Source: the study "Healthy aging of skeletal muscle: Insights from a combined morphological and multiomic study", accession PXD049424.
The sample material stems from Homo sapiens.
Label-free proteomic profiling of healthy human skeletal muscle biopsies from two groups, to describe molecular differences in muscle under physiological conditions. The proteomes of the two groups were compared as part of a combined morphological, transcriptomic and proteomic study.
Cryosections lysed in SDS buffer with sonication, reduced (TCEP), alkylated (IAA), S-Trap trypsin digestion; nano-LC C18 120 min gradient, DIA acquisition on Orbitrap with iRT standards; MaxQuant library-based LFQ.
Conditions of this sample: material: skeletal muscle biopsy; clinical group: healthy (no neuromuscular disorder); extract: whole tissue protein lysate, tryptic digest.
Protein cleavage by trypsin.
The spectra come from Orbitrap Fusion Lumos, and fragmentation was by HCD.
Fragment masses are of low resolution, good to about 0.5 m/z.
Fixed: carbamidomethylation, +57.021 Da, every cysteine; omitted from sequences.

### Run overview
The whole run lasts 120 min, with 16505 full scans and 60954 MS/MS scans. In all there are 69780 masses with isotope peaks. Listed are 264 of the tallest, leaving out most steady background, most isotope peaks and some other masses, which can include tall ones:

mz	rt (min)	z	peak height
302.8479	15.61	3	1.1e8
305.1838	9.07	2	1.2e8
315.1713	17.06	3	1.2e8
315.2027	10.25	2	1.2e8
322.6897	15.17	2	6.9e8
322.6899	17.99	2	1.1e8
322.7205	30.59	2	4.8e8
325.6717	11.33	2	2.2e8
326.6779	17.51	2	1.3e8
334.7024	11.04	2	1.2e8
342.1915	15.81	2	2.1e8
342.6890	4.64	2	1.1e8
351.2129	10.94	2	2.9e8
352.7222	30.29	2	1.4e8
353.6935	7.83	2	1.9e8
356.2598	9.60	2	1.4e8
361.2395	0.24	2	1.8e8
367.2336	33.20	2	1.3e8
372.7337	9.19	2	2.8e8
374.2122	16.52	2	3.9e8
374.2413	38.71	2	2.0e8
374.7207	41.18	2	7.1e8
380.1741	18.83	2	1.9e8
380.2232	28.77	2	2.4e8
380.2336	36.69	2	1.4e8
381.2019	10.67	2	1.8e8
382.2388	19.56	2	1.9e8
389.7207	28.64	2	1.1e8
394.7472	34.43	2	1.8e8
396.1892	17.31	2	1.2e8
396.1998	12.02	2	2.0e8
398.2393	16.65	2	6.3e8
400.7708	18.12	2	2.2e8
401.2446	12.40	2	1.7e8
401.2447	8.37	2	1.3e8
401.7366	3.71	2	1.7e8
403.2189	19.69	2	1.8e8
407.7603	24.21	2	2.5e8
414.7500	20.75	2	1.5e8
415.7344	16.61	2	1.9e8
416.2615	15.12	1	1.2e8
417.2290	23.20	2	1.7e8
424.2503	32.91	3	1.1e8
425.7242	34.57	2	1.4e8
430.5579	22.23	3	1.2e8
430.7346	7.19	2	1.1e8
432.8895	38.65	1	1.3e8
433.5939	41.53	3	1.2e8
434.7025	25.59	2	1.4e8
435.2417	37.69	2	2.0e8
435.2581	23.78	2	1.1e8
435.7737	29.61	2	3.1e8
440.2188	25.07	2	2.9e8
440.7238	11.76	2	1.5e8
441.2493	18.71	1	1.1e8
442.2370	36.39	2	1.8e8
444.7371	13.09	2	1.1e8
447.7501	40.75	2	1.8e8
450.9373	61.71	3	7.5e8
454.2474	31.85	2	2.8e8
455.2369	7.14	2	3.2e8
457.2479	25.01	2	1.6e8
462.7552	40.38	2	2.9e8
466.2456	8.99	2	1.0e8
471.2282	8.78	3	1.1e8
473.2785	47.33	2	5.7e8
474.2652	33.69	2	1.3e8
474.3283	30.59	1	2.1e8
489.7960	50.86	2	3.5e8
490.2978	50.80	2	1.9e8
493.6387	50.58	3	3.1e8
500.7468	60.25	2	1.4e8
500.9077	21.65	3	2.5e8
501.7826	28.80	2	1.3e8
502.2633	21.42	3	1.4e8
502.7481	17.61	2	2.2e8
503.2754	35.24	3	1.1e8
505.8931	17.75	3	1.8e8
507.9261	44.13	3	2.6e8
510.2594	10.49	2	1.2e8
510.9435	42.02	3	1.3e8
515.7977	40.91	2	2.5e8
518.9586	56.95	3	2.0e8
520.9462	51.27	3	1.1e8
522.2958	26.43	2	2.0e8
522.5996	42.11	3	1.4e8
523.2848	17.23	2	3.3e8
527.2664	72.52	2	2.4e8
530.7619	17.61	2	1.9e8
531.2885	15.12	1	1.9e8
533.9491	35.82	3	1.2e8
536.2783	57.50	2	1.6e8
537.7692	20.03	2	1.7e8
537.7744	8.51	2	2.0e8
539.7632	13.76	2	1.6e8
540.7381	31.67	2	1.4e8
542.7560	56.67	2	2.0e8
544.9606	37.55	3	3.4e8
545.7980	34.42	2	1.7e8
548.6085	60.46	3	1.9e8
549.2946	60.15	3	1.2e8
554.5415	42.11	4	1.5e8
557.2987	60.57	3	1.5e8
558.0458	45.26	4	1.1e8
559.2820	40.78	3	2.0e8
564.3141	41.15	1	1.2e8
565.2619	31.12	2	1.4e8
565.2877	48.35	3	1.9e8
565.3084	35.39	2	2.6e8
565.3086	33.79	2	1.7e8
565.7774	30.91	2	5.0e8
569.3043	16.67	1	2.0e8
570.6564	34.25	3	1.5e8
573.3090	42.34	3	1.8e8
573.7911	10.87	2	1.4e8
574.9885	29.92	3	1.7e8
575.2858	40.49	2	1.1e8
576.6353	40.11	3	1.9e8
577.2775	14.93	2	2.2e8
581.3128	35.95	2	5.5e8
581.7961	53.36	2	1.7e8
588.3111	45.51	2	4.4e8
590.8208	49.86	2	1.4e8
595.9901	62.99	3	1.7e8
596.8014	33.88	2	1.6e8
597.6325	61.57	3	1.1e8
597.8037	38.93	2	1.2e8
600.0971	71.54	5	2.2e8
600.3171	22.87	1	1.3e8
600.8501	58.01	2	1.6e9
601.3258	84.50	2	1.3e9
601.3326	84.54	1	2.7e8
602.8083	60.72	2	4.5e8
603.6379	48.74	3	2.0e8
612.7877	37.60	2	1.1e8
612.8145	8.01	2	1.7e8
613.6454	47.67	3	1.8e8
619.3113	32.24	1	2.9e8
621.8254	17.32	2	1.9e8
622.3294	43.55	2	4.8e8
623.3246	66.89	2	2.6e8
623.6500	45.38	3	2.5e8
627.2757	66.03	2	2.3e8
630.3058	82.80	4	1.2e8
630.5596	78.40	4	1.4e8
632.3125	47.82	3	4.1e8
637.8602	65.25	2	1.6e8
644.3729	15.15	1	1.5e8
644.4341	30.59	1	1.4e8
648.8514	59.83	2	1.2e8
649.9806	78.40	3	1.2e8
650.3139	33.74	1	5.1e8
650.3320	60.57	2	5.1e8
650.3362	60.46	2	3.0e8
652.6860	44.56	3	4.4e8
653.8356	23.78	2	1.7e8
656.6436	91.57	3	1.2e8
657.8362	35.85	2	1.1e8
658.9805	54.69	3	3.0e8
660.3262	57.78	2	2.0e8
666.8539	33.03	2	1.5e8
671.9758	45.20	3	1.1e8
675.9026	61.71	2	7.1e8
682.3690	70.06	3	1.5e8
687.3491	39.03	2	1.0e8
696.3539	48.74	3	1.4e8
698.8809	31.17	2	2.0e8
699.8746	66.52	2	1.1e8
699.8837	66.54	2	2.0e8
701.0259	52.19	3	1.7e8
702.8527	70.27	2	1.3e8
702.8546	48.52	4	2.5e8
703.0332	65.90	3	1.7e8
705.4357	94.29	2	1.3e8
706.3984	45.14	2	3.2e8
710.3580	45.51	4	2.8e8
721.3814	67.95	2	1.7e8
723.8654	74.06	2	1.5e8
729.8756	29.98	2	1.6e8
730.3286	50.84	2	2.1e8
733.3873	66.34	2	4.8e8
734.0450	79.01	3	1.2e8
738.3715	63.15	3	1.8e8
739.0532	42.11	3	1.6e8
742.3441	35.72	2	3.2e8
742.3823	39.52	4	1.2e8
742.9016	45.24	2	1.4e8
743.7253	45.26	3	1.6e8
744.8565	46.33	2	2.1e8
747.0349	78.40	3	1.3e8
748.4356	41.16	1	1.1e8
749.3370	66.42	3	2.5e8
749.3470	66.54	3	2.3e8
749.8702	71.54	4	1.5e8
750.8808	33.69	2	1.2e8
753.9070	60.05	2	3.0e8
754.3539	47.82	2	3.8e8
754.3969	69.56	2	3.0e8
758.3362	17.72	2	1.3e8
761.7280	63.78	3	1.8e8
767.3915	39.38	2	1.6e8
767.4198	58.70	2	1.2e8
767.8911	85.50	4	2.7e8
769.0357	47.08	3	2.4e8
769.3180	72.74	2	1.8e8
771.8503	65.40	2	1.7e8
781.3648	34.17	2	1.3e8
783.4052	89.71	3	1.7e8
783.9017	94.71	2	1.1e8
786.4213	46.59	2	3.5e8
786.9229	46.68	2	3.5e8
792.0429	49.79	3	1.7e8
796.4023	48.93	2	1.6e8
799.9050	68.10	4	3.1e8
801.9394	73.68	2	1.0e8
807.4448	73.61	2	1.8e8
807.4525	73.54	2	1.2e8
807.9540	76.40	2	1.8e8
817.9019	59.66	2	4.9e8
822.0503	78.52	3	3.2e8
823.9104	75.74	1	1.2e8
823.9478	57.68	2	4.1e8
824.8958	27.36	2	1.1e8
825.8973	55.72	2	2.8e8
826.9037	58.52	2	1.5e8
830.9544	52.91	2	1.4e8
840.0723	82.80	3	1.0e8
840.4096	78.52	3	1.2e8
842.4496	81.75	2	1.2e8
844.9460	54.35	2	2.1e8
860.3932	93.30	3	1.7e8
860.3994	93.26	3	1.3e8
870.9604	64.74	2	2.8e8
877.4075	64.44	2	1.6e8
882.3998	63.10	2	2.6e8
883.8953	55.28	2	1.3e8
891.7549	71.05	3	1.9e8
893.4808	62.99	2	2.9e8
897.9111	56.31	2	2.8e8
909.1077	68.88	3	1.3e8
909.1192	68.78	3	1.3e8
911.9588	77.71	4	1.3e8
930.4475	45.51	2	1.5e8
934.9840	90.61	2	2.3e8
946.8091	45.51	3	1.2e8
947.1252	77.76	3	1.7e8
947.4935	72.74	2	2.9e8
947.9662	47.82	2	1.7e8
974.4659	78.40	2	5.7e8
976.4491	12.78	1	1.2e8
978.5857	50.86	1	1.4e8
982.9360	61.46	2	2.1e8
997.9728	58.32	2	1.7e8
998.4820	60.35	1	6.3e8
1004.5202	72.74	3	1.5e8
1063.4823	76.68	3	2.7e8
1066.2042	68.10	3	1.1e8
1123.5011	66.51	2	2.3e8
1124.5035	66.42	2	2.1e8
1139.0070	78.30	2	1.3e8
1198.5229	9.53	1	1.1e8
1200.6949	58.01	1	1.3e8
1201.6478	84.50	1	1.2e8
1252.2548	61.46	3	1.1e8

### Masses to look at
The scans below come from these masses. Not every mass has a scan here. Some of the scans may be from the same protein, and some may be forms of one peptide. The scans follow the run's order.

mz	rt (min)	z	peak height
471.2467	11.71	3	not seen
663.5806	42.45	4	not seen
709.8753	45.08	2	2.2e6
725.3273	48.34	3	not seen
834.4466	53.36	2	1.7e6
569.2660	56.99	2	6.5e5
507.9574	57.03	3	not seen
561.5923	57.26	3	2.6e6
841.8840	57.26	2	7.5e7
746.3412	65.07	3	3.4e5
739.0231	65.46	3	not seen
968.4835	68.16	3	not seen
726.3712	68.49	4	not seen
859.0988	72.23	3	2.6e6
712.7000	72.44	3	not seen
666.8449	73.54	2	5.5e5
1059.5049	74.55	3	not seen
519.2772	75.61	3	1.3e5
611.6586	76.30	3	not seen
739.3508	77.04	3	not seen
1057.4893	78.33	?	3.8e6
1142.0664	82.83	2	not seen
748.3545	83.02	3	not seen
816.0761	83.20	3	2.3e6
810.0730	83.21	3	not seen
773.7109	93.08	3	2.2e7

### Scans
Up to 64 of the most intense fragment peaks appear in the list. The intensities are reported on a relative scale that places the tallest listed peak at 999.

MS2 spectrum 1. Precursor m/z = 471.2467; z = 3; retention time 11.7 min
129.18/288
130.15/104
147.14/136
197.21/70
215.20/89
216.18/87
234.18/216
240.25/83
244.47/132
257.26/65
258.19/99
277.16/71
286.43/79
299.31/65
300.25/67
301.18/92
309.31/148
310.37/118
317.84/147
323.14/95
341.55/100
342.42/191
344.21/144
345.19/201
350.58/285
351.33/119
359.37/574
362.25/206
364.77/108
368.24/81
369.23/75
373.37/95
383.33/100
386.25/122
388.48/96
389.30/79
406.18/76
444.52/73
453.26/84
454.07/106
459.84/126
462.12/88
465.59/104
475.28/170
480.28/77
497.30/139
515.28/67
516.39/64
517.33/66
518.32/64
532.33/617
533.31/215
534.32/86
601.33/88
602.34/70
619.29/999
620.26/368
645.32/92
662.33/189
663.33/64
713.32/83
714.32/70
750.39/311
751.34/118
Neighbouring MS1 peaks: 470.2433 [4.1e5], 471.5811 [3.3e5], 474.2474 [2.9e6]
Identified fragments: 147.14 y1 +K; 234.18 y2 +S; 362.25 y3 +Q; 475.28 y4 +L; 532.33 y5 +G; 619.29 y6 +S; 750.39 y7 +M; 257.26 b2 +KK; 386.25 b3 +E; 662.33 b5 +FE; 344.21 y3-H2O; 368.24 b3-H2O; 645.32 b5-NH3; 129.18 b2²⁺ or y1-H2O; 465.59 precursor-H2O³⁺; 620.26 y6 M+1; 663.33 b5 M+1; 751.34 y7 M+1
Peptide: KKEFEMSGLQSK 99%
Protein: Myosin-1 (MYH1, P12882)

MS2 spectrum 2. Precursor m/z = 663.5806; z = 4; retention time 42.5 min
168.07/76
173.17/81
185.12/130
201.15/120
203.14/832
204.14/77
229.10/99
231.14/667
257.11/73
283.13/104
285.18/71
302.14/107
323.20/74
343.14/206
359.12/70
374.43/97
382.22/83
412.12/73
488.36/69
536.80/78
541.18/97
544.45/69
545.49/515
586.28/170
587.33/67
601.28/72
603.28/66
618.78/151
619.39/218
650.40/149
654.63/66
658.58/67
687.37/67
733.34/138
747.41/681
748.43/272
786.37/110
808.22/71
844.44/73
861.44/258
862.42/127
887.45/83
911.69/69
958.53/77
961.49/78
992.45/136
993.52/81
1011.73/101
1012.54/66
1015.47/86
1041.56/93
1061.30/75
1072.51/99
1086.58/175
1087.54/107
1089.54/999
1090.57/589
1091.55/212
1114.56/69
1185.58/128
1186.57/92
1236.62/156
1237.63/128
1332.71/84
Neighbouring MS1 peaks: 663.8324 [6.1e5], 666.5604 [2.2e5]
Identified fragments: 650.40 y5; 747.41 y6 +P; 374.43 y6²⁺; 861.44 y7 +N; 992.45 y8 +M; 1089.54 y9 +P; 545.49 y9²⁺; 1236.62 y10 +F; 618.78 y10²⁺; 911.69 y15²⁺; 1011.73 y17²⁺ +TV; 1061.30 y18²⁺ +V; 231.14 b2 +TE; 302.14 b3 +A; 359.12 b4 +G; 958.53 b10; 844.44 y7-NH3; 1072.51 y9-NH3; 412.12 b5-H2O; 203.14 a2; 586.28 b12-NH3²⁺ or b12-H2O²⁺; 748.43 y6 M+1; 862.42 y7 M+1; 993.52 y8 M+1; 1090.57 y9 M+1; 1237.63 y10 M+1
Peptide: TEAGATVTVKDDQVFPMNPPKYDK 95%
Protein: Myosin-1 (MYH1, P12882)

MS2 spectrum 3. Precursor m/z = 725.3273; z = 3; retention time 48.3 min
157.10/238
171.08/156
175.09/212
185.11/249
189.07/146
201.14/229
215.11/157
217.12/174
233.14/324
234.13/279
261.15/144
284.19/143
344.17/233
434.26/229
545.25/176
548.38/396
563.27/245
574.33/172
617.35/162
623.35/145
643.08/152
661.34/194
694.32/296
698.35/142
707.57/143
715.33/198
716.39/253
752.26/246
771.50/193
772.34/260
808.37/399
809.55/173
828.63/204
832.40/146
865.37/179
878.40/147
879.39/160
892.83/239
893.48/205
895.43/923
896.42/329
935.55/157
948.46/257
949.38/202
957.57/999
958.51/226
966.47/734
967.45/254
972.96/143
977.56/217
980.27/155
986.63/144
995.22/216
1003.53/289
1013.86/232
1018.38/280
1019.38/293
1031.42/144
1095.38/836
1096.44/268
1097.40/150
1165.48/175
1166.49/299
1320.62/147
Identified fragments: 234.13 y2 +SK; 434.26 y4 +TV; 563.27 y5 +E; 694.32 y6 +M; 808.37 y7 +N; 895.43 y8 +S; 966.47 y9 +A; 623.35 b5; 752.26 b6 +E; 865.37 b7 +I; 980.27 b8 +D; 1095.38 b9 +D; 548.38 b9²⁺; 545.25 y5-H2O; 878.40 y8-NH3; 948.46 y9-H2O; 189.07 a2; 217.12 b2 or y2-NH3; 809.55 y7 M+1; 896.42 y8 M+1; 967.45 y9 M+1; 1096.44 b9 M+1
Peptide: SEMKM(+15.99)EIDDLASNMETVSK 55%; else SEM(+15.99)KMEIDDLASNMETVSK 40%
Positional isomers that this scan does not fully resolve.
Protein: Myosin-1 (MYH1, P12882)

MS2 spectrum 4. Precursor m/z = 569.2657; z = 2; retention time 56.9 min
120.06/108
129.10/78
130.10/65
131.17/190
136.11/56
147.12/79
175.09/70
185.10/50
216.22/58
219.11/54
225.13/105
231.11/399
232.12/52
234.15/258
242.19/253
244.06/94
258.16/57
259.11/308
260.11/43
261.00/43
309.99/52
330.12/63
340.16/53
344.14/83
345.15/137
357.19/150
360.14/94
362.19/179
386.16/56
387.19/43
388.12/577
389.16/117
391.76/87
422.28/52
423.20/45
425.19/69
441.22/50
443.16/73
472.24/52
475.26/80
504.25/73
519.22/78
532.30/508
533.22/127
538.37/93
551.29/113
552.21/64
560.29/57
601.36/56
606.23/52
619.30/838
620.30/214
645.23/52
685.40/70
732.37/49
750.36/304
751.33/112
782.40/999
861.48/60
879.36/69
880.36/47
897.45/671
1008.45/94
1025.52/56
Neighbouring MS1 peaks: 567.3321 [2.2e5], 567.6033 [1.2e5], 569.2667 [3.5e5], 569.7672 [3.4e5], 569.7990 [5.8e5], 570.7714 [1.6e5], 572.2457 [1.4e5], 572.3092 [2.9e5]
Relative to scan 1, this peptide measures about 274.20 Da lighter. Shared peaks include that scan's y1, y2, y3, y4, y5, y6 and y7. Shifted by that mass: that scan's b5 to 388.12 (b3 here).
Identified fragments: 147.12 y1 +K; 234.15 y2 +S; 362.19 y3 +Q; 475.26 y4 +L; 532.30 y5 +G; 619.30 y6 +S; 750.36 y7 +M; 879.36 y8 +E; 259.11 b2 +E(-18.01)F; 388.12 b3 +E; 519.22 b4 +M; 606.23 b5 +S; 129.10 y1-H2O; 216.22 y2-H2O; 344.14 y3-H2O; 345.15 y3-NH3; 601.36 y6-H2O; 732.37 y7-H2O; 861.48 y8-H2O; 1008.45 y9-H2O; 645.23 b6-H2O; 231.11 a2; 360.14 a3; 560.29 precursor-H2O²⁺; 120.06 imm. F; 389.16 b3 M+1; 533.22 y5 M+1; 620.30 y6 M+1; 751.33 y7 M+1; 880.36 y8 M+1
Peptide: E(-18.01)FEMSGLQSK 70%; else EFE(-18.01)MSGLQSK 15%
Positional isomers that this scan does not fully resolve.
Protein: Myosin-1 (MYH1, P12882)

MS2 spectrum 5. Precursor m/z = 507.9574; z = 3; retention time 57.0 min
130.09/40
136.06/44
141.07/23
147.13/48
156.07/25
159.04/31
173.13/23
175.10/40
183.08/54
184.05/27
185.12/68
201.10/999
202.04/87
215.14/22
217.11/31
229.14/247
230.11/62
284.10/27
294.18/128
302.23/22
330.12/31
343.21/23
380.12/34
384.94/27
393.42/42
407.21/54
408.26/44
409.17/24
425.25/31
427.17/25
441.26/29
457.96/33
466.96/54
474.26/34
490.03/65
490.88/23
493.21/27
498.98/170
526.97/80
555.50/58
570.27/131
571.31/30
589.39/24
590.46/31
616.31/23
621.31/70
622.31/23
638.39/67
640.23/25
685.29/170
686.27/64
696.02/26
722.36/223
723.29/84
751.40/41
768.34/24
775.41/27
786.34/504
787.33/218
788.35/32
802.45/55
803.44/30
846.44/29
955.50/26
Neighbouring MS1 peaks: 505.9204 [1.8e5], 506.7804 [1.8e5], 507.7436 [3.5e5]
Identified fragments: 175.10 y1 +R; 425.25 y3 +HL; 638.39 y5 +NV; 751.40 y6 +I; 955.50 y8 +GF; 526.97 y9²⁺ +P; 555.50 y10²⁺ +G; 229.14 b2 +VE; 201.10 a2
Peptide: VEIAGPGFINVHLR 95%
Protein: Arginine--tRNA ligase, cytoplasmic (RARS1, P54136)

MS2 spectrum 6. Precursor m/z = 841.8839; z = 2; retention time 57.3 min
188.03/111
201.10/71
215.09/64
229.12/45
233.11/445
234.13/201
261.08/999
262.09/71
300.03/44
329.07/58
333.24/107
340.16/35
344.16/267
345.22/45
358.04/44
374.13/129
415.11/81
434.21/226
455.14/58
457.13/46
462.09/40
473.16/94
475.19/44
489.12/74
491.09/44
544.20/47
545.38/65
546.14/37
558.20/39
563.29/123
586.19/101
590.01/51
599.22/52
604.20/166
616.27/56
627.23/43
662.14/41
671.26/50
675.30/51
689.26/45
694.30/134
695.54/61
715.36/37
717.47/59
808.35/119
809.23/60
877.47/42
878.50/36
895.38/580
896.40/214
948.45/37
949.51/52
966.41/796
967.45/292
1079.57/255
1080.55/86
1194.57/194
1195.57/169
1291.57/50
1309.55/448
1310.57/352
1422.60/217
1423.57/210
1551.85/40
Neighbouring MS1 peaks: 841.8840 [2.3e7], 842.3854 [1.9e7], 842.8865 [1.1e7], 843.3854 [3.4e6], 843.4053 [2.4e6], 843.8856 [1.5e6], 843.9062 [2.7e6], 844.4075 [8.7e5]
Identified fragments: 234.13 y2 +SK; 333.24 y3 +V; 434.21 y4 +T; 563.29 y5 +E; 694.30 y6 +M; 808.35 y7 +N; 895.38 y8 +S; 966.41 y9 +A; 1079.57 y10 +L; 1194.57 y11 +D; 1309.55 y12 +D; 1422.60 y13 +I; 261.08 b2 +ME; 374.13 b3 +I; 489.12 b4 +D; 604.20 b5 +D; 545.38 y5-H2O; 877.47 y8-H2O; 948.45 y9-H2O; 949.51 y9-NH3; 1291.57 y12-H2O; 586.19 b5-H2O; 233.11 a2; 689.26 a6; 809.23 y7 M+1; 896.40 y8 M+1; 967.45 y9 M+1; 1080.55 y10 M+1; 1195.57 y11 M+1; 1310.57 y12 M+1; 1423.57 y13 M+1
Peptide: MEIDDLASNMETVSK 99%
Protein: Myosin-1 (MYH1, P12882)

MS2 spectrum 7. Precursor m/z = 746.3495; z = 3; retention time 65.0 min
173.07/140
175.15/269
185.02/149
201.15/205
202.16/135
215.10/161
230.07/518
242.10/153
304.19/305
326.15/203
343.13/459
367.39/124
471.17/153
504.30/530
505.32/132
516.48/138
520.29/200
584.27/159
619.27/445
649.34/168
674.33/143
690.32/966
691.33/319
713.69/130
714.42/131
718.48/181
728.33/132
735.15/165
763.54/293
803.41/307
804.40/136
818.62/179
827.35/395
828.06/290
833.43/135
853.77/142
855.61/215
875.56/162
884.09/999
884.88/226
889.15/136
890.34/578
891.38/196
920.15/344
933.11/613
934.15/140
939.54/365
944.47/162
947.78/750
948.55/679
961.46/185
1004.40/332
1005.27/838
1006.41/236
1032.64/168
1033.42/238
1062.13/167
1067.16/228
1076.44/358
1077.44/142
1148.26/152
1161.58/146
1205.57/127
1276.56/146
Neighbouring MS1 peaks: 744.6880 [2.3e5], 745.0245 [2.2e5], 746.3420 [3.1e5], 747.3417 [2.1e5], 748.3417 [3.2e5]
Identified fragments: none made
Peptide: unassigned

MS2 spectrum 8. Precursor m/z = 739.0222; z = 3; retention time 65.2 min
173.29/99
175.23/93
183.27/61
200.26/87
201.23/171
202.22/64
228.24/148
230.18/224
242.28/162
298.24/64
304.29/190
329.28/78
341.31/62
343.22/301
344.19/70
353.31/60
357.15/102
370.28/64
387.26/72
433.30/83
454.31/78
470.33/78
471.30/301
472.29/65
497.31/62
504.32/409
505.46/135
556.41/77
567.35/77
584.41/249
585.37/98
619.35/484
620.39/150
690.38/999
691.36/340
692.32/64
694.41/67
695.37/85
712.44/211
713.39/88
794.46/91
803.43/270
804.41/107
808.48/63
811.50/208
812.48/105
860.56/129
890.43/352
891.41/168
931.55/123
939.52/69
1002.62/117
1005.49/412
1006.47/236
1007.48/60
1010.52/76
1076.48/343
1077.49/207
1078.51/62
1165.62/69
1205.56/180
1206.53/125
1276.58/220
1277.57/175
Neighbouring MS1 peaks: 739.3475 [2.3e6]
Identified fragments: 175.23 y1 +R; 304.29 y2 +E; 433.30 y3 +E; 504.32 y4 +A; 619.35 y5 +D; 690.38 y6 +A; 803.43 y7 +L; 890.43 y8 +S; 1005.49 y9 +D; 1076.48 y10 +A; 1205.56 y11 +E; 1276.58 y12 +A; 230.18 b2 +ND; 343.22 b3 +L; 471.30 b4 +Q; 584.41 b5 +L; 712.44 b6 +Q; 811.50 b7 +V; 939.52 b8 +Q; 470.33 b8²⁺; 1010.52 b9 +A; 454.31 b4-NH3; 567.35 b5-NH3; 695.37 b6-NH3; 794.46 b7-NH3; 556.41 a5; 472.29 b4 M+1; 505.46 y4 M+1; 585.37 b5 M+1; 620.39 y5 M+1; 691.36 y6 M+1; 713.39 b6 M+1; 804.41 y7 M+1; 812.48 b7 M+1; 891.41 y8 M+1; 1006.47 y9 M+1; 1077.49 y10 M+1; 1206.53 y11 M+1; 1277.57 y12 M+1
Peptide: NDLQLQVQAEADSLADAEER 99%
Protein: Myosin-1 (MYH1, P12882)

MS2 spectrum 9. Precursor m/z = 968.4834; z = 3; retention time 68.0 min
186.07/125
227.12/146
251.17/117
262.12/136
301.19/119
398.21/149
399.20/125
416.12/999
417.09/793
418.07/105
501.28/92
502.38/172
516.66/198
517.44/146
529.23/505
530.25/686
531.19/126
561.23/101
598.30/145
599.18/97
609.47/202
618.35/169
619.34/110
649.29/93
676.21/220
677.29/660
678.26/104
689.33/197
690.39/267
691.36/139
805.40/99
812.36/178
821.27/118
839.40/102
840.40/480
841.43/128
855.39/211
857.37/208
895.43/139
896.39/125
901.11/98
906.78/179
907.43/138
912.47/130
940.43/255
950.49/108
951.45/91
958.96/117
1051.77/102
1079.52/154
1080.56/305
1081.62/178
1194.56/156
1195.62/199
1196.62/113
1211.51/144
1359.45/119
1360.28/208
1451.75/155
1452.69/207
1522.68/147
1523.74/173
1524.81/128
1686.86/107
Identified fragments: 262.12 y2 +DK; 561.23 y4 +WL; 618.35 y5 +G; 689.33 y6 +A; 1195.62 y10; 598.30 y10²⁺; 1452.69 y13 +GTV; 1523.74 y14 +A; 1686.86 y15 +Y; 1211.51 y21²⁺; 906.78 y24³⁺ +PEA; 186.07 b2 +GK; 609.47 b11²⁺; 1451.75 b13 +YA; 805.40 b15²⁺ +GT; 855.39 b16²⁺ +V; 1051.77 b19²⁺ +DYN(+0.98); 950.49 b9-NH3; 912.47 y16²⁺ or b17²⁺; 1080.56 y9 or b10; 1196.62 y10 M+1; 1524.81 y14 M+1
Peptide: GKPEAHFSLIHYAGTVDYN(+0.98)IAGWLDK 50%
Protein: Myosin-1 (MYH1, P12882), if the peptide is right

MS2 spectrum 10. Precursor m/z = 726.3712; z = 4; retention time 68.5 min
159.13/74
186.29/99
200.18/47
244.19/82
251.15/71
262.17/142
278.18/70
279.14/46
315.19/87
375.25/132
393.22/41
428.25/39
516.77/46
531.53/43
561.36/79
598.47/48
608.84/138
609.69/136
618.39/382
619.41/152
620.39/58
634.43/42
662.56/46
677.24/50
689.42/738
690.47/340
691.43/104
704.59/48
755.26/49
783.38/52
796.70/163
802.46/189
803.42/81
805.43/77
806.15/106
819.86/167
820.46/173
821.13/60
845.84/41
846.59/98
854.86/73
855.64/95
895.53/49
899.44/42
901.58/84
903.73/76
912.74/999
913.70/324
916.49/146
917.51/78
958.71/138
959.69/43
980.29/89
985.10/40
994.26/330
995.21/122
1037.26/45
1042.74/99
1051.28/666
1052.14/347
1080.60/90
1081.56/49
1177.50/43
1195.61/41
Identified fragments: 262.17 y2 +DK; 375.25 y3 +L; 561.36 y4 +W; 618.39 y5 +G; 689.42 y6 +A; 802.46 y7 +I; 916.49 y8 +N; 186.29 b2 +GK; 620.39 b6; 1080.60 b10; 805.43 b15²⁺; 912.74 b17²⁺ +VD; 994.26 b18²⁺ +Y; 1051.28 b19²⁺ +N; 244.19 y2-H2O; 899.44 y8-NH3; 1177.50 y10-NH3; 796.70 b15-H2O²⁺; 985.10 b18-H2O²⁺; 159.13 imm. W; 619.41 y5 M+1; 690.47 y6 M+1; 803.42 y7 M+1; 917.51 y8 M+1; 1081.56 b10 M+1
Peptide: GKPEAHFSLIHYAGTVDYNIAGWLDK 99%
Protein: Myosin-1 (MYH1, P12882)

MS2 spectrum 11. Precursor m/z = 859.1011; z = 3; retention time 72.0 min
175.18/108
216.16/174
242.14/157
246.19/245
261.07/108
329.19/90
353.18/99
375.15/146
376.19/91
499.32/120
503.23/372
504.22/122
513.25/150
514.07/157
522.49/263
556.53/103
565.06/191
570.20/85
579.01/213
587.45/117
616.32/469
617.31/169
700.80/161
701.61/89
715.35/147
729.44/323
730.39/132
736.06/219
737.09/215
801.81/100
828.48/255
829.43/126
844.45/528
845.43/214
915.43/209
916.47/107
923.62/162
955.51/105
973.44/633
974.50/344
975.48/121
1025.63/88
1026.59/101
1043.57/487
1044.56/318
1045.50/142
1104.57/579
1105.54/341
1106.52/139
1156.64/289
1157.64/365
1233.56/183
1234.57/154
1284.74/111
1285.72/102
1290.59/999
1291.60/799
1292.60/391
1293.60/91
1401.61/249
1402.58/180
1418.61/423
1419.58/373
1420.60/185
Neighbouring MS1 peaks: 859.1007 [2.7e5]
Identified fragments: 175.18 y1 +R; 246.19 y2 +A; 375.15 y3 +E; 503.23 y4 +Q; 616.32 y5 +I; 729.44 y6 +I; 844.45 y7 +D; 973.44 y8 +E; 1104.57 y9 +M; 1233.56 y10 +E; 1290.59 y11 +G; 499.32 b4; 715.35 b6 +TD; 828.48 b7 +I; 1043.57 b9 +SQ; 522.49 b9²⁺; 1156.64 b10 +I; 579.01 b10²⁺; 801.81 b14²⁺; 955.51 y8-H2O; 1401.61 y12-H2O; 353.18 b3-NH3; 1025.63 b9-H2O; 1026.59 b9-NH3; 504.22 y4 M+1; 617.31 y5 M+1; 730.39 y6 M+1; 829.43 b7 M+1; 845.43 y7 M+1; 974.50 y8 M+1; 1044.56 b9 M+1; 1105.54 y9 M+1; 1234.57 y10 M+1; 1291.60 y11 M+1; 1402.58 y12-H2O M+1
Peptide: KKLETDISQIQ(+0.98)GEMEDIIQEAR 50%; else KKLETDISQIQGEMEDIIQEAR via the M+1 peak 25%; else KKLETDISQ(+0.98)IQGEMEDIIQEAR 10%
Protein: Myosin-1 (MYH1, P12882)

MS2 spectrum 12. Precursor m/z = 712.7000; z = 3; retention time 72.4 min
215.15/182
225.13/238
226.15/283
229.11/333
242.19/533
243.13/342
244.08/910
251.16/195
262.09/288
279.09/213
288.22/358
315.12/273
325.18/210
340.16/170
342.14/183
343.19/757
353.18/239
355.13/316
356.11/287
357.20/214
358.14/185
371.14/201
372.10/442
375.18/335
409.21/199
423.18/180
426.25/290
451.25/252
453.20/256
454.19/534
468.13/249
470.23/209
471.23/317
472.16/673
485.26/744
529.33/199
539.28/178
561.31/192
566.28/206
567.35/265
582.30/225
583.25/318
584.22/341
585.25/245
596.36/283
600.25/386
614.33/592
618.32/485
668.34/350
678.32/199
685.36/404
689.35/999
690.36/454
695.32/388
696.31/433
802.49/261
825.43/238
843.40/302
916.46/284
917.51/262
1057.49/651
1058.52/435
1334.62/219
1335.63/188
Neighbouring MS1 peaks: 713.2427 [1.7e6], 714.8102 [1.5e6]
Compared with scan 10, this peptide measures about 766.38 Da lighter. The peaks in common include scan 10's y2, y3, y4, y5, y6, y7 and y8. Moved by the same mass, divided by the ion's charge: that scan's b17²⁺ to 529.33 (b10²⁺ here).
Identified fragments: 262.09 y2 +DK; 375.18 y3 +L; 561.31 y4 +W; 618.32 y5 +G; 689.35 y6 +A; 802.49 y7 +I; 916.46 y8 +N; 451.25 b4; 226.15 b4²⁺; 614.33 b5 +Y; 685.36 b6 +A; 343.19 b6²⁺; 472.16 b9²⁺ +GTV; 1057.49 b10 +D; 529.33 b10²⁺; 1334.62 b12 +YN; 596.36 b5-H2O; 825.43 b8-H2O; 843.40 b8 or y15²⁺; 690.36 y6 M+1; 1058.52 b10 M+1; 1335.63 b12 M+1
Peptide: SLIHYAGTVDYNIAGWLDK 99%
Protein: Myosin-1 (MYH1, P12882)

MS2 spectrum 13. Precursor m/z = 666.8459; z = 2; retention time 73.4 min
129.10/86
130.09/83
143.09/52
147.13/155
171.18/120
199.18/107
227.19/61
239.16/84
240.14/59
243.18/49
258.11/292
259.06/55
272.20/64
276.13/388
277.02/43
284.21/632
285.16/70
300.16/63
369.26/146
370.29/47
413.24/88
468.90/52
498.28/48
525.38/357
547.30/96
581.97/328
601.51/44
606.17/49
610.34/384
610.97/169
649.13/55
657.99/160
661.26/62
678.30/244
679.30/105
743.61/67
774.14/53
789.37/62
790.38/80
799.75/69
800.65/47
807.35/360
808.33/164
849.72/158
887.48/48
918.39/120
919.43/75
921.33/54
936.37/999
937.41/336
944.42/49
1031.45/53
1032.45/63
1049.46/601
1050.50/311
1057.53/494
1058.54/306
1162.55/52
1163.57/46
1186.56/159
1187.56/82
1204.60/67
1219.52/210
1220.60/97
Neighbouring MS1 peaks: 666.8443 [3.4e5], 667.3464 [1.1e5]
Identified fragments: 147.13 y1 +K; 276.13 y2 +E; 547.30 y4 +RD; 678.30 y5 +M; 807.35 y6 +E; 936.37 y7 +E; 468.90 y7²⁺; 1049.46 y8 +L; 525.38 y8²⁺; 1162.55 y9 +L; 581.97 y9²⁺; 1219.52 y10 +G; 610.34 y10²⁺; 171.18 b2 +LG; 284.21 b3 +L; 1057.53 b9; 1186.56 b10 +E; 129.10 y1-H2O; 258.11 y2-H2O; 661.26 y5-NH3; 789.37 y6-H2O; 790.38 y6-NH3; 918.39 y7-H2O; 1031.45 y8-H2O; 1032.45 y8-NH3; 143.09 a2; 369.26 a4; 498.28 a5; 657.99 precursor-H2O²⁺; 679.30 y5 M+1; 808.33 y6 M+1; 937.41 y7 M+1; 1050.50 y8 M+1; 1058.54 b9 M+1; 1163.57 y9 M+1; 1187.56 b10 M+1; 1220.60 y10 M+1
Peptide: LGLLEEMRDEK 99%
Protein: Myosin-1 (MYH1, P12882) (or a close relative)

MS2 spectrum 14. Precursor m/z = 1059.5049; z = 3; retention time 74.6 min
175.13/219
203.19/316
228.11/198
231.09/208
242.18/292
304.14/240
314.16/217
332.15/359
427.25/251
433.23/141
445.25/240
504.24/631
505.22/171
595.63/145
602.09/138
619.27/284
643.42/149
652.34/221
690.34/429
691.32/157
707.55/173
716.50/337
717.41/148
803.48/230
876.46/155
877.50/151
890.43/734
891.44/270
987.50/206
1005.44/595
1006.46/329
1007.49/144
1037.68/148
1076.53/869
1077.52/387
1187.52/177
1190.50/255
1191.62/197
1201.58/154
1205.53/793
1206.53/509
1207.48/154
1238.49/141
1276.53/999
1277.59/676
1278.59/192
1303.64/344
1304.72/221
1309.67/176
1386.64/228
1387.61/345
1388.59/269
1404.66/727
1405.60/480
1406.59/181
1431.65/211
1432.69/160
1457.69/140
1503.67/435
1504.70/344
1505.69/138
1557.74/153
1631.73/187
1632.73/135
Identified fragments: 175.13 y1 +R; 304.14 y2 +E; 433.23 y3 +E; 504.24 y4 +A; 619.27 y5 +D; 690.34 y6 +A; 803.48 y7 +L; 890.43 y8 +S; 1005.44 y9 +D; 1076.53 y10 +A; 1205.53 y11 +E; 1276.53 y12 +A; 1404.66 y13 +Q; 1503.67 y14 +V; 231.09 b2 +MV; 332.15 b3 +T; 445.25 b4 +L; 1190.50 b10; 1303.64 b11 +L; 652.34 b11²⁺; 1431.65 b12 +Q; 716.50 b12²⁺; 987.50 y9-H2O; 1386.64 y13-H2O; 1387.61 y13-NH3; 314.16 b3-H2O; 427.25 b4-H2O; 203.19 a2; 1187.52 b21²⁺ or y11-H2O; 505.22 y4 M+1; 691.32 y6 M+1; 891.44 y8 M+1; 1006.46 y9 M+1; 1077.52 y10 M+1; 1191.62 b10 M+1; 1206.53 y11 M+1; 1277.59 y12 M+1; 1304.72 b11 M+1; 1388.59 y13-NH3 M+1; 1405.60 y13 M+1; 1432.69 b12 M+1; 1504.70 y14 M+1
Peptide: MVTLMQEKNDLQLQ(+0.98)VQAEADSLADAEER 25%; else MVTLMQEKNDLQLQVQ(+0.98)AEADSLADAEER 25%; else MVTLMQEKNDLQ(+0.98)LQVQAEADSLADAEER 20%; else MVTLMQEKNDLQLQVQAEADSLADAEER via the M+1 peak 15%
Protein: Myosin-1 (MYH1, P12882)

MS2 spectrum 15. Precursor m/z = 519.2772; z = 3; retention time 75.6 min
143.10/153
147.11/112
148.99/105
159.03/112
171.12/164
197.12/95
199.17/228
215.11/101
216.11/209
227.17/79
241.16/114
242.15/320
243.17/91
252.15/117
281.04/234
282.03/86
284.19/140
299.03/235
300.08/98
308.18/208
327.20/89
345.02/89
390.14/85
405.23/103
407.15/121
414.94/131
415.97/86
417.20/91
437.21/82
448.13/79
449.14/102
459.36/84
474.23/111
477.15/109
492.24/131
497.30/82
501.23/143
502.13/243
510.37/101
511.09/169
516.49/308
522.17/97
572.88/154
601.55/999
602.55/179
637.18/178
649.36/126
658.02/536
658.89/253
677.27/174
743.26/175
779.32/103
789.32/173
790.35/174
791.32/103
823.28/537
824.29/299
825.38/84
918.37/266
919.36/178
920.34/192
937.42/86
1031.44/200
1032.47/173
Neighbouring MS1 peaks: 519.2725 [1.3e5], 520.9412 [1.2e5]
Identified fragments: 147.11 y1 +K; 789.32 y6; 918.37 y7 +E; 1031.44 y8 +L; 516.49 y8²⁺; 572.88 y9²⁺ +L; 601.55 y10²⁺ +G; 658.02 y11²⁺ +L; 743.26 y13²⁺ +GL; 242.15 b3 +AGL; 919.36 y7 M+1
Peptide: AGLLGLLEEMRD(-18.01)EK 35%; else AGLLGLLEEMRDE(-18.01)K 30%; else AGLLGLLEE(-18.01)MRDEK 15%; else AGLLGLLE(-18.01)EMRDEK 5%
Positional isomers that this scan does not fully resolve.
Protein: Myosin-1 (MYH1, P12882) (or a close relative)

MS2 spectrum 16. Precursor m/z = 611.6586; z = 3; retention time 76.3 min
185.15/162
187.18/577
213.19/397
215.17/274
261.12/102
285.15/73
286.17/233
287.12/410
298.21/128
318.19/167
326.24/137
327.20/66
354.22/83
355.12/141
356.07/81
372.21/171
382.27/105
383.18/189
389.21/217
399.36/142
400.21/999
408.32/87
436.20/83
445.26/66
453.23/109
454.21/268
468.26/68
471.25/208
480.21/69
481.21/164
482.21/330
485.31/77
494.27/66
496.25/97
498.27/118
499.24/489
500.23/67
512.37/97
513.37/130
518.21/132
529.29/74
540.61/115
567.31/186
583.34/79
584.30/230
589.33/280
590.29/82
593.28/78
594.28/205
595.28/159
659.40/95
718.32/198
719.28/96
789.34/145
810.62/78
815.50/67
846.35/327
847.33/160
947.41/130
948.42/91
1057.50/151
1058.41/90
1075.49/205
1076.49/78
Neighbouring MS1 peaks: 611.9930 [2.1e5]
Identified fragments: 261.12 y3 +GGK; 318.19 y4 +G; 389.21 y5 +A; 518.21 y6 +E; 589.33 y7 +A; 718.32 y8 +E; 789.34 y9 +A; 846.35 y10 +G; 947.41 y11 +T; 1075.49 y13 +GA; 215.17 b2 +TL; 286.17 b3 +A; 512.37 b5 +LL; 659.40 b6 +F; 815.50 b8 +VG; 372.21 y5-NH3; 1057.50 y13-H2O; 529.29 y13-H2O²⁺; 485.31 b10-H2O²⁺; 187.18 a2; 590.29 y7 M+1; 719.28 y8 M+1; 847.33 y10 M+1; 948.42 y11 M+1; 1058.41 y13-H2O M+1; 1076.49 y13 M+1
Peptide: TLALLFVGATGAEAEAGGGK 90%
Protein: Myosin-1 (MYH1, P12882)

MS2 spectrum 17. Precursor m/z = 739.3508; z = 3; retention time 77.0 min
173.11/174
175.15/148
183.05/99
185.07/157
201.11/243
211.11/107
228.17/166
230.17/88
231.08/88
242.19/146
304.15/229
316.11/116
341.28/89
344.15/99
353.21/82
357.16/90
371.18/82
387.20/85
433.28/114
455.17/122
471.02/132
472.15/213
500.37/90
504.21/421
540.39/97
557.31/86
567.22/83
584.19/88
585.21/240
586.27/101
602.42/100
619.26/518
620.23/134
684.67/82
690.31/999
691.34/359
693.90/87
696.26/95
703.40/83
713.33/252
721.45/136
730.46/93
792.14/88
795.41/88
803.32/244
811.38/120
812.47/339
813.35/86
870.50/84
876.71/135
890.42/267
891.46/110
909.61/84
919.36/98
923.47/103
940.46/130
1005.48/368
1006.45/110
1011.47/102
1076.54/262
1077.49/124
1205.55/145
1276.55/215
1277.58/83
Compared with scan 8, the neutral mass is about 0.99 Da heavier. Shared peaks include scan 8's y5, y6, y7, y8, y9, y10, y11 and y12.
Identified fragments: 175.15 y1 +R; 304.15 y2 +E; 433.28 y3 +E; 504.21 y4 +A; 619.26 y5 +D; 690.31 y6 +A; 803.32 y7 +L; 890.42 y8 +S; 1005.48 y9 +D; 1076.54 y10 +A; 1205.55 y11 +E; 1276.55 y12 +A; 231.08 b2 +N(+0.98)D; 344.15 b3 +L; 472.15 b4 +Q; 585.21 b5 +L; 713.33 b6 +Q; 812.47 b7 +V; 940.46 b8 +Q; 1011.47 b9 +A; 455.17 b4-NH3; 795.41 b7-NH3; 923.47 b8-NH3; 316.11 a3; 557.31 a5; 586.27 b5 M+1; 620.23 y5 M+1; 691.34 y6 M+1; 813.35 b7 M+1; 891.46 y8 M+1; 1006.45 y9 M+1; 1077.49 y10 M+1; 1277.58 y12 M+1
Peptide: N(+0.98)DLQLQVQAEADSLADAEER 80%; else NDLQ(+0.98)LQVQAEADSLADAEER 10%
Positional isomers that this scan does not fully resolve.
Protein: Myosin-1 (MYH1, P12882)

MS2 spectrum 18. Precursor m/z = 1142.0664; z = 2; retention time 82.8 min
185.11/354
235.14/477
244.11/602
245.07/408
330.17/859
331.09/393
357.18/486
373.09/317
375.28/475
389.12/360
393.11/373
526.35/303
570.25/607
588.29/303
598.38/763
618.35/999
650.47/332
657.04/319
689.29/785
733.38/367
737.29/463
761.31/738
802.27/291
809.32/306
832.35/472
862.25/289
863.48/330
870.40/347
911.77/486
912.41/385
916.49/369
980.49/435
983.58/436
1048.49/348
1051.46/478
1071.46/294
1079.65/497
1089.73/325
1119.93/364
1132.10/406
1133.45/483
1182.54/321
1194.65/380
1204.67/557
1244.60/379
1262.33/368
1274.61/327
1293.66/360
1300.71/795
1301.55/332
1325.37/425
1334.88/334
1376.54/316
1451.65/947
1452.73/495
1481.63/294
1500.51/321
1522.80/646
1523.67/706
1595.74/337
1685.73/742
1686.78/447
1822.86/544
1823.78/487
Relative to scan 12, this peptide measures about 147.04 Da heavier. Shared peaks include that scan's y3, y5, y6, y7 and y8. Moved by the same mass: that scan's b4 to 598.38 (b5 here), b5 to 761.31 (b6 here), b6 to 832.35 (b7 here), b10 to 1204.67 (b11 here), b12 to 1481.63 (b13 here).
Identified fragments: 375.28 y3 +LDK; 618.35 y5 +GW; 689.29 y6 +A; 802.27 y7 +I; 916.49 y8 +N; 1079.65 y9 +Y; 1194.65 y10 +D; 1293.66 y11 +V; 1451.65 y13 +GT; 1522.80 y14 +A; 1685.73 y15 +Y; 1822.86 y16 +H; 235.14 b2 +FS; 598.38 b5 +LIH; 761.31 b6 +Y; 832.35 b7 +A; 1089.73 b10 +GTV; 1204.67 b11 +D; 1481.63 b13 +YN; 862.25 b16²⁺ +IAG; 330.17 b3-H2O; 1071.46 b10-H2O; 1133.45 precursor-H2O²⁺; 1452.73 y13 M+1; 1523.67 y14 M+1; 1686.78 y15 M+1; 1823.78 y16 M+1
Peptide: FSLIHYAGTVDYNIAGWLDK 90%
Protein: Myosin-1 (MYH1, P12882)

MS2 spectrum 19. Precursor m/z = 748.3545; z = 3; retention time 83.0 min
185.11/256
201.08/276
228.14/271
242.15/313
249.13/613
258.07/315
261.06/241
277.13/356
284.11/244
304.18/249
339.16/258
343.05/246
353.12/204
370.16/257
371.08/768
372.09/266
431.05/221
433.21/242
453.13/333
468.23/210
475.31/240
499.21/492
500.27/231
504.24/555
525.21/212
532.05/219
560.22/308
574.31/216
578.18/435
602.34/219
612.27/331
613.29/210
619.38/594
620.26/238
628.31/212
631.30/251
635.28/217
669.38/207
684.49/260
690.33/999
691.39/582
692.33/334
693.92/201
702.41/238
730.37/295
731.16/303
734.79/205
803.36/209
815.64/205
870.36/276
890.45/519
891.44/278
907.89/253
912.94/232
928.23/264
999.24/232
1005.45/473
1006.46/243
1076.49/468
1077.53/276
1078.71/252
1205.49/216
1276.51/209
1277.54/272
Compared with scan 8, this peptide measures about 28.00 Da heavier. The peaks in common include that scan's y5, y6, y7, y8, y9, y10, y11 and y12. Moved by the same mass: that scan's b2 to 258.07, b3 to 371.08, b4 to 499.21, b5 to 612.27.
Identified fragments: 304.18 y2 +ER; 433.21 y3 +E; 504.24 y4 +A; 619.38 y5 +D; 690.33 y6 +A; 803.36 y7 +L; 890.45 y8 +S; 1005.45 y9 +D; 1076.49 y10 +A; 1205.49 y11 +E; 1276.51 y12 +A; 258.07 b2 +(+27.99)-ND; 371.08 b3 +L; 499.21 b4 +Q; 612.27 b5 +L; 870.36 b16²⁺; 693.92 y13-H2O²⁺; 353.12 b3-H2O; 372.09 b3 M+1; 620.26 y5 M+1; 691.39 y6 M+1; 891.44 y8 M+1; 1006.46 y9 M+1; 1077.53 y10 M+1
Peptide: (+27.99)-NDLQLQVQAEADSLADAEER 85%
Protein: Myosin-1 (MYH1, P12882)

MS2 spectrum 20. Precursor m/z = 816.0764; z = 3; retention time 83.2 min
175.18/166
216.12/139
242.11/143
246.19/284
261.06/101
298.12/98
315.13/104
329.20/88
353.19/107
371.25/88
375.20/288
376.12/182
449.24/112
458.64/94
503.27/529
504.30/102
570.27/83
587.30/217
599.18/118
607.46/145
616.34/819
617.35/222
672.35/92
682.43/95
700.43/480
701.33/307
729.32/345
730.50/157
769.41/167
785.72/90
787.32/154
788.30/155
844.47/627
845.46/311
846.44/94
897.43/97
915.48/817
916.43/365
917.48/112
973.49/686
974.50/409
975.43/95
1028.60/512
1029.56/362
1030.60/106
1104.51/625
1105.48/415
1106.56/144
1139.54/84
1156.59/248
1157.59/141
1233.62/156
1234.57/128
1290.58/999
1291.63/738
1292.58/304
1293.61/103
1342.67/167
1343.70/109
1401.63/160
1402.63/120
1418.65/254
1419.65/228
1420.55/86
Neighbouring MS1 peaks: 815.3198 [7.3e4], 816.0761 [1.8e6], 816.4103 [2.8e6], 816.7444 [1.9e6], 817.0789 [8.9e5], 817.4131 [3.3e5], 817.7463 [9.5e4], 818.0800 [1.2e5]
Identified fragments: 175.18 y1 +R; 246.19 y2 +A; 375.20 y3 +E; 503.27 y4 +Q; 616.34 y5 +I; 729.32 y6 +I; 844.47 y7 +D; 973.49 y8 +E; 1104.51 y9 +M; 1233.62 y10 +E; 1290.58 y11 +G; 1418.65 y12 +Q; 242.11 b2 +KL; 371.25 b3 +E; 587.30 b5 +TD; 700.43 b6 +I; 787.32 b7 +S; 915.48 b8 +Q; 1028.60 b9 +I; 1156.59 b10 +Q; 607.46 b11²⁺ +G; 1342.67 b12 +E; 1401.63 y12-NH3; 353.19 b3-H2O; 682.43 b6-H2O; 769.41 b7-H2O; 897.43 b8-H2O; 504.30 y4 M+1; 730.50 y6 M+1; 845.46 y7 M+1; 916.43 b8 M+1; 974.50 y8 M+1; 1029.56 b9 M+1; 1105.48 y9 M+1; 1157.59 b10 M+1; 1234.57 y10 M+1; 1291.63 y11 M+1; 1343.70 b12 M+1; 1402.63 y12-NH3 M+1; 1419.65 y12 M+1
Peptide: KLETDISQIQGEMEDIIQEAR 99%
Protein: Myosin-1 (MYH1, P12882)

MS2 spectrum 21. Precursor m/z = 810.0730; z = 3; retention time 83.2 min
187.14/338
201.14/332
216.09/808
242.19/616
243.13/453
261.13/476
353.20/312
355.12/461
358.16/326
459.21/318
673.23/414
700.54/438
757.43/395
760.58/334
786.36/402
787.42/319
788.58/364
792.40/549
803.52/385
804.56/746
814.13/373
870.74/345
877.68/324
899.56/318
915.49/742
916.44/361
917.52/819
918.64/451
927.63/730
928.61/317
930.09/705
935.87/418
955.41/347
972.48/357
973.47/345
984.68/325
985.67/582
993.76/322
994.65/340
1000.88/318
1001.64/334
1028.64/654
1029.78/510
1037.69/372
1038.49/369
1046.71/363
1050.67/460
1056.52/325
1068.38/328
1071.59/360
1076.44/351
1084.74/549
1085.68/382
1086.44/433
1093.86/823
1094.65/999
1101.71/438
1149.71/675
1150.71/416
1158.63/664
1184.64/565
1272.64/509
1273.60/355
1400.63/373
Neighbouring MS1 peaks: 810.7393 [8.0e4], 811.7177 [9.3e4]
Identified fragments: 955.41 y8; 1086.44 y9 +M; 1272.64 y11 +GE; 1400.63 y12 +Q; 757.43 y13²⁺ +I; 242.19 b2 +KL; 915.49 b8; 1028.64 b9 +I; 916.44 b8 M+1; 1273.60 y11 M+1
Peptide: KLETDISQIQGEMED(-18.01)IIQEAR 40%; else KLETDISQIQGEME(-18.01)DIIQEAR 20%; else KLETDISQIQGEMEDIIQE(-18.01)AR 10%; else KLETDISQIQGE(-18.01)MEDIIQEAR 10%
Positional isomers that this scan does not fully resolve.
Protein: Myosin-1 (MYH1, P12882)

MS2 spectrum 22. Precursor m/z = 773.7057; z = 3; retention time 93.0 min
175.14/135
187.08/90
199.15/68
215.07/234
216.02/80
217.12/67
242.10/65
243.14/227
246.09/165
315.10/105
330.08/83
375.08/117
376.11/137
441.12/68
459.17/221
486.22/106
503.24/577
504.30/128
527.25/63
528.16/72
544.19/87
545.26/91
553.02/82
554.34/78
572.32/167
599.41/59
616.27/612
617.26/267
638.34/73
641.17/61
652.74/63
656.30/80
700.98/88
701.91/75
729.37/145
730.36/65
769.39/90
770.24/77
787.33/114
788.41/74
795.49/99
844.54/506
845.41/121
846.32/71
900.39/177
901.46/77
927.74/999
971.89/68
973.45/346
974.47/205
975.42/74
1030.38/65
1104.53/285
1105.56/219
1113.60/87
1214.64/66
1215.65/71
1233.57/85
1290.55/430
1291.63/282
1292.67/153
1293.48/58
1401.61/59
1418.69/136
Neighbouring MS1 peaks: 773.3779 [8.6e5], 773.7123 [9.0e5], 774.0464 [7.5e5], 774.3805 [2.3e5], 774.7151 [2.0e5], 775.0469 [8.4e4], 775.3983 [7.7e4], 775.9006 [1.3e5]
Identified fragments: 175.14 y1 +R; 246.09 y2 +A; 375.08 y3 +E; 503.24 y4 +Q; 616.27 y5 +I; 729.37 y6 +I; 844.54 y7 +D; 973.45 y8 +E; 1104.53 y9 +M; 553.02 y9²⁺; 1233.57 y10 +E; 1290.55 y11 +G; 1418.69 y12 +Q; 243.14 b2 +LE; 459.17 b4 +TD; 572.32 b5 +I; 787.33 b7 +SQ; 900.39 b8 +I; 1214.64 b11 +QGE; 795.49 b14²⁺ +MED; 486.22 y4-NH3; 1401.61 y12-NH3; 700.98 y12-H2O²⁺; 441.12 b4-H2O; 554.34 b5-H2O; 769.39 b7-H2O; 215.07 a2; 504.30 y4 M+1; 730.36 y6 M+1; 788.41 b7 M+1; 845.41 y7 M+1; 901.46 b8 M+1; 974.47 y8 M+1; 1105.56 y9 M+1; 1291.63 y11 M+1
Peptide: LETDISQIQGEMEDIIQEAR via the M+1 peak 45%; else LETDISQ(+0.98)IQGEMEDIIQEAR 30%; else LETDISQIQ(+0.98)GEMEDIIQEAR 15%
Protein: Myosin-1 (MYH1, P12882)

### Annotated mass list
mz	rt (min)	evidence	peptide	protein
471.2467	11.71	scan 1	KKEFEMSGLQSK	MYH1
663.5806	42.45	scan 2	TEAGATVTVKDDQVFPMNPPKYDK	MYH1
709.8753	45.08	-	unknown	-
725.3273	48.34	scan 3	SEMKM(+15.99)EIDDLASNMETVSK (site uncertain)	MYH1
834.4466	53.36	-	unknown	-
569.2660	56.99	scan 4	E(-18.01)FEMSGLQSK (site uncertain)	MYH1
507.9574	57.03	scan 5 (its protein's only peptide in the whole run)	VEIAGPGFINVHLR	RARS1 (rests on one peptide)
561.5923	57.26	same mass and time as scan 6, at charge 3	MEIDDLASNMETVSK	MYH1
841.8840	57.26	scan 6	MEIDDLASNMETVSK	MYH1
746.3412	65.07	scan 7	unknown	-
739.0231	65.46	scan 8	NDLQLQVQAEADSLADAEER	MYH1
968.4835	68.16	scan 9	GKPEAHFSLIHYAGTVDYN(+0.98)IAGWLDK (only a guess)	MYH1, if the peptide is right
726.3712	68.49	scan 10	GKPEAHFSLIHYAGTVDYNIAGWLDK	MYH1
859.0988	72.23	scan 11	KKLETDISQIQ(+0.98)GEMEDIIQEAR (modification uncertain)	MYH1
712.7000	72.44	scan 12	SLIHYAGTVDYNIAGWLDK	MYH1
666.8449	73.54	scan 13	LGLLEEMRDEK	MYH1 (or a close relative)
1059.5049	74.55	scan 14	MVTLMQEKNDLQLQ(+0.98)VQAEADSLADAEER (modification uncertain)	MYH1
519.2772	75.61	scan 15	AGLLGLLEEMRD(-18.01)EK (site uncertain)	MYH1 (or a close relative)
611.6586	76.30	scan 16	TLALLFVGATGAEAEAGGGK	MYH1
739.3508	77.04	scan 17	N(+0.98)DLQLQVQAEADSLADAEER (site uncertain)	MYH1
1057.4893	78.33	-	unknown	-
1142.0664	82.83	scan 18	FSLIHYAGTVDYNIAGWLDK	MYH1
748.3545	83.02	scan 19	(+27.99)-NDLQLQVQAEADSLADAEER	MYH1
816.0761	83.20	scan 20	KLETDISQIQGEMEDIIQEAR	MYH1
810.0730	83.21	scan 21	KLETDISQIQGEMED(-18.01)IIQEAR (site uncertain)	MYH1
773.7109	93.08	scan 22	LETDISQIQGEMEDIIQEAR via the M+1 peak (modification uncertain)	MYH1

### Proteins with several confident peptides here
- Scans 1, 2, 3, 4, 6, 8, 10, 11, 12, 13, 14, 15, 16, 17, 18, 19, 20, 21 and 22: 16 peptides of Myosin-1 (MYH1, P12882). These scans cover residues 64-87, 574-599, 619-638, 771-784, 881-908, 1086-1097, 1226-1244 and 1732-1753 of its 1939 residues. 2 of the peptides could also come from a close relative. Scan 9 may belong here too.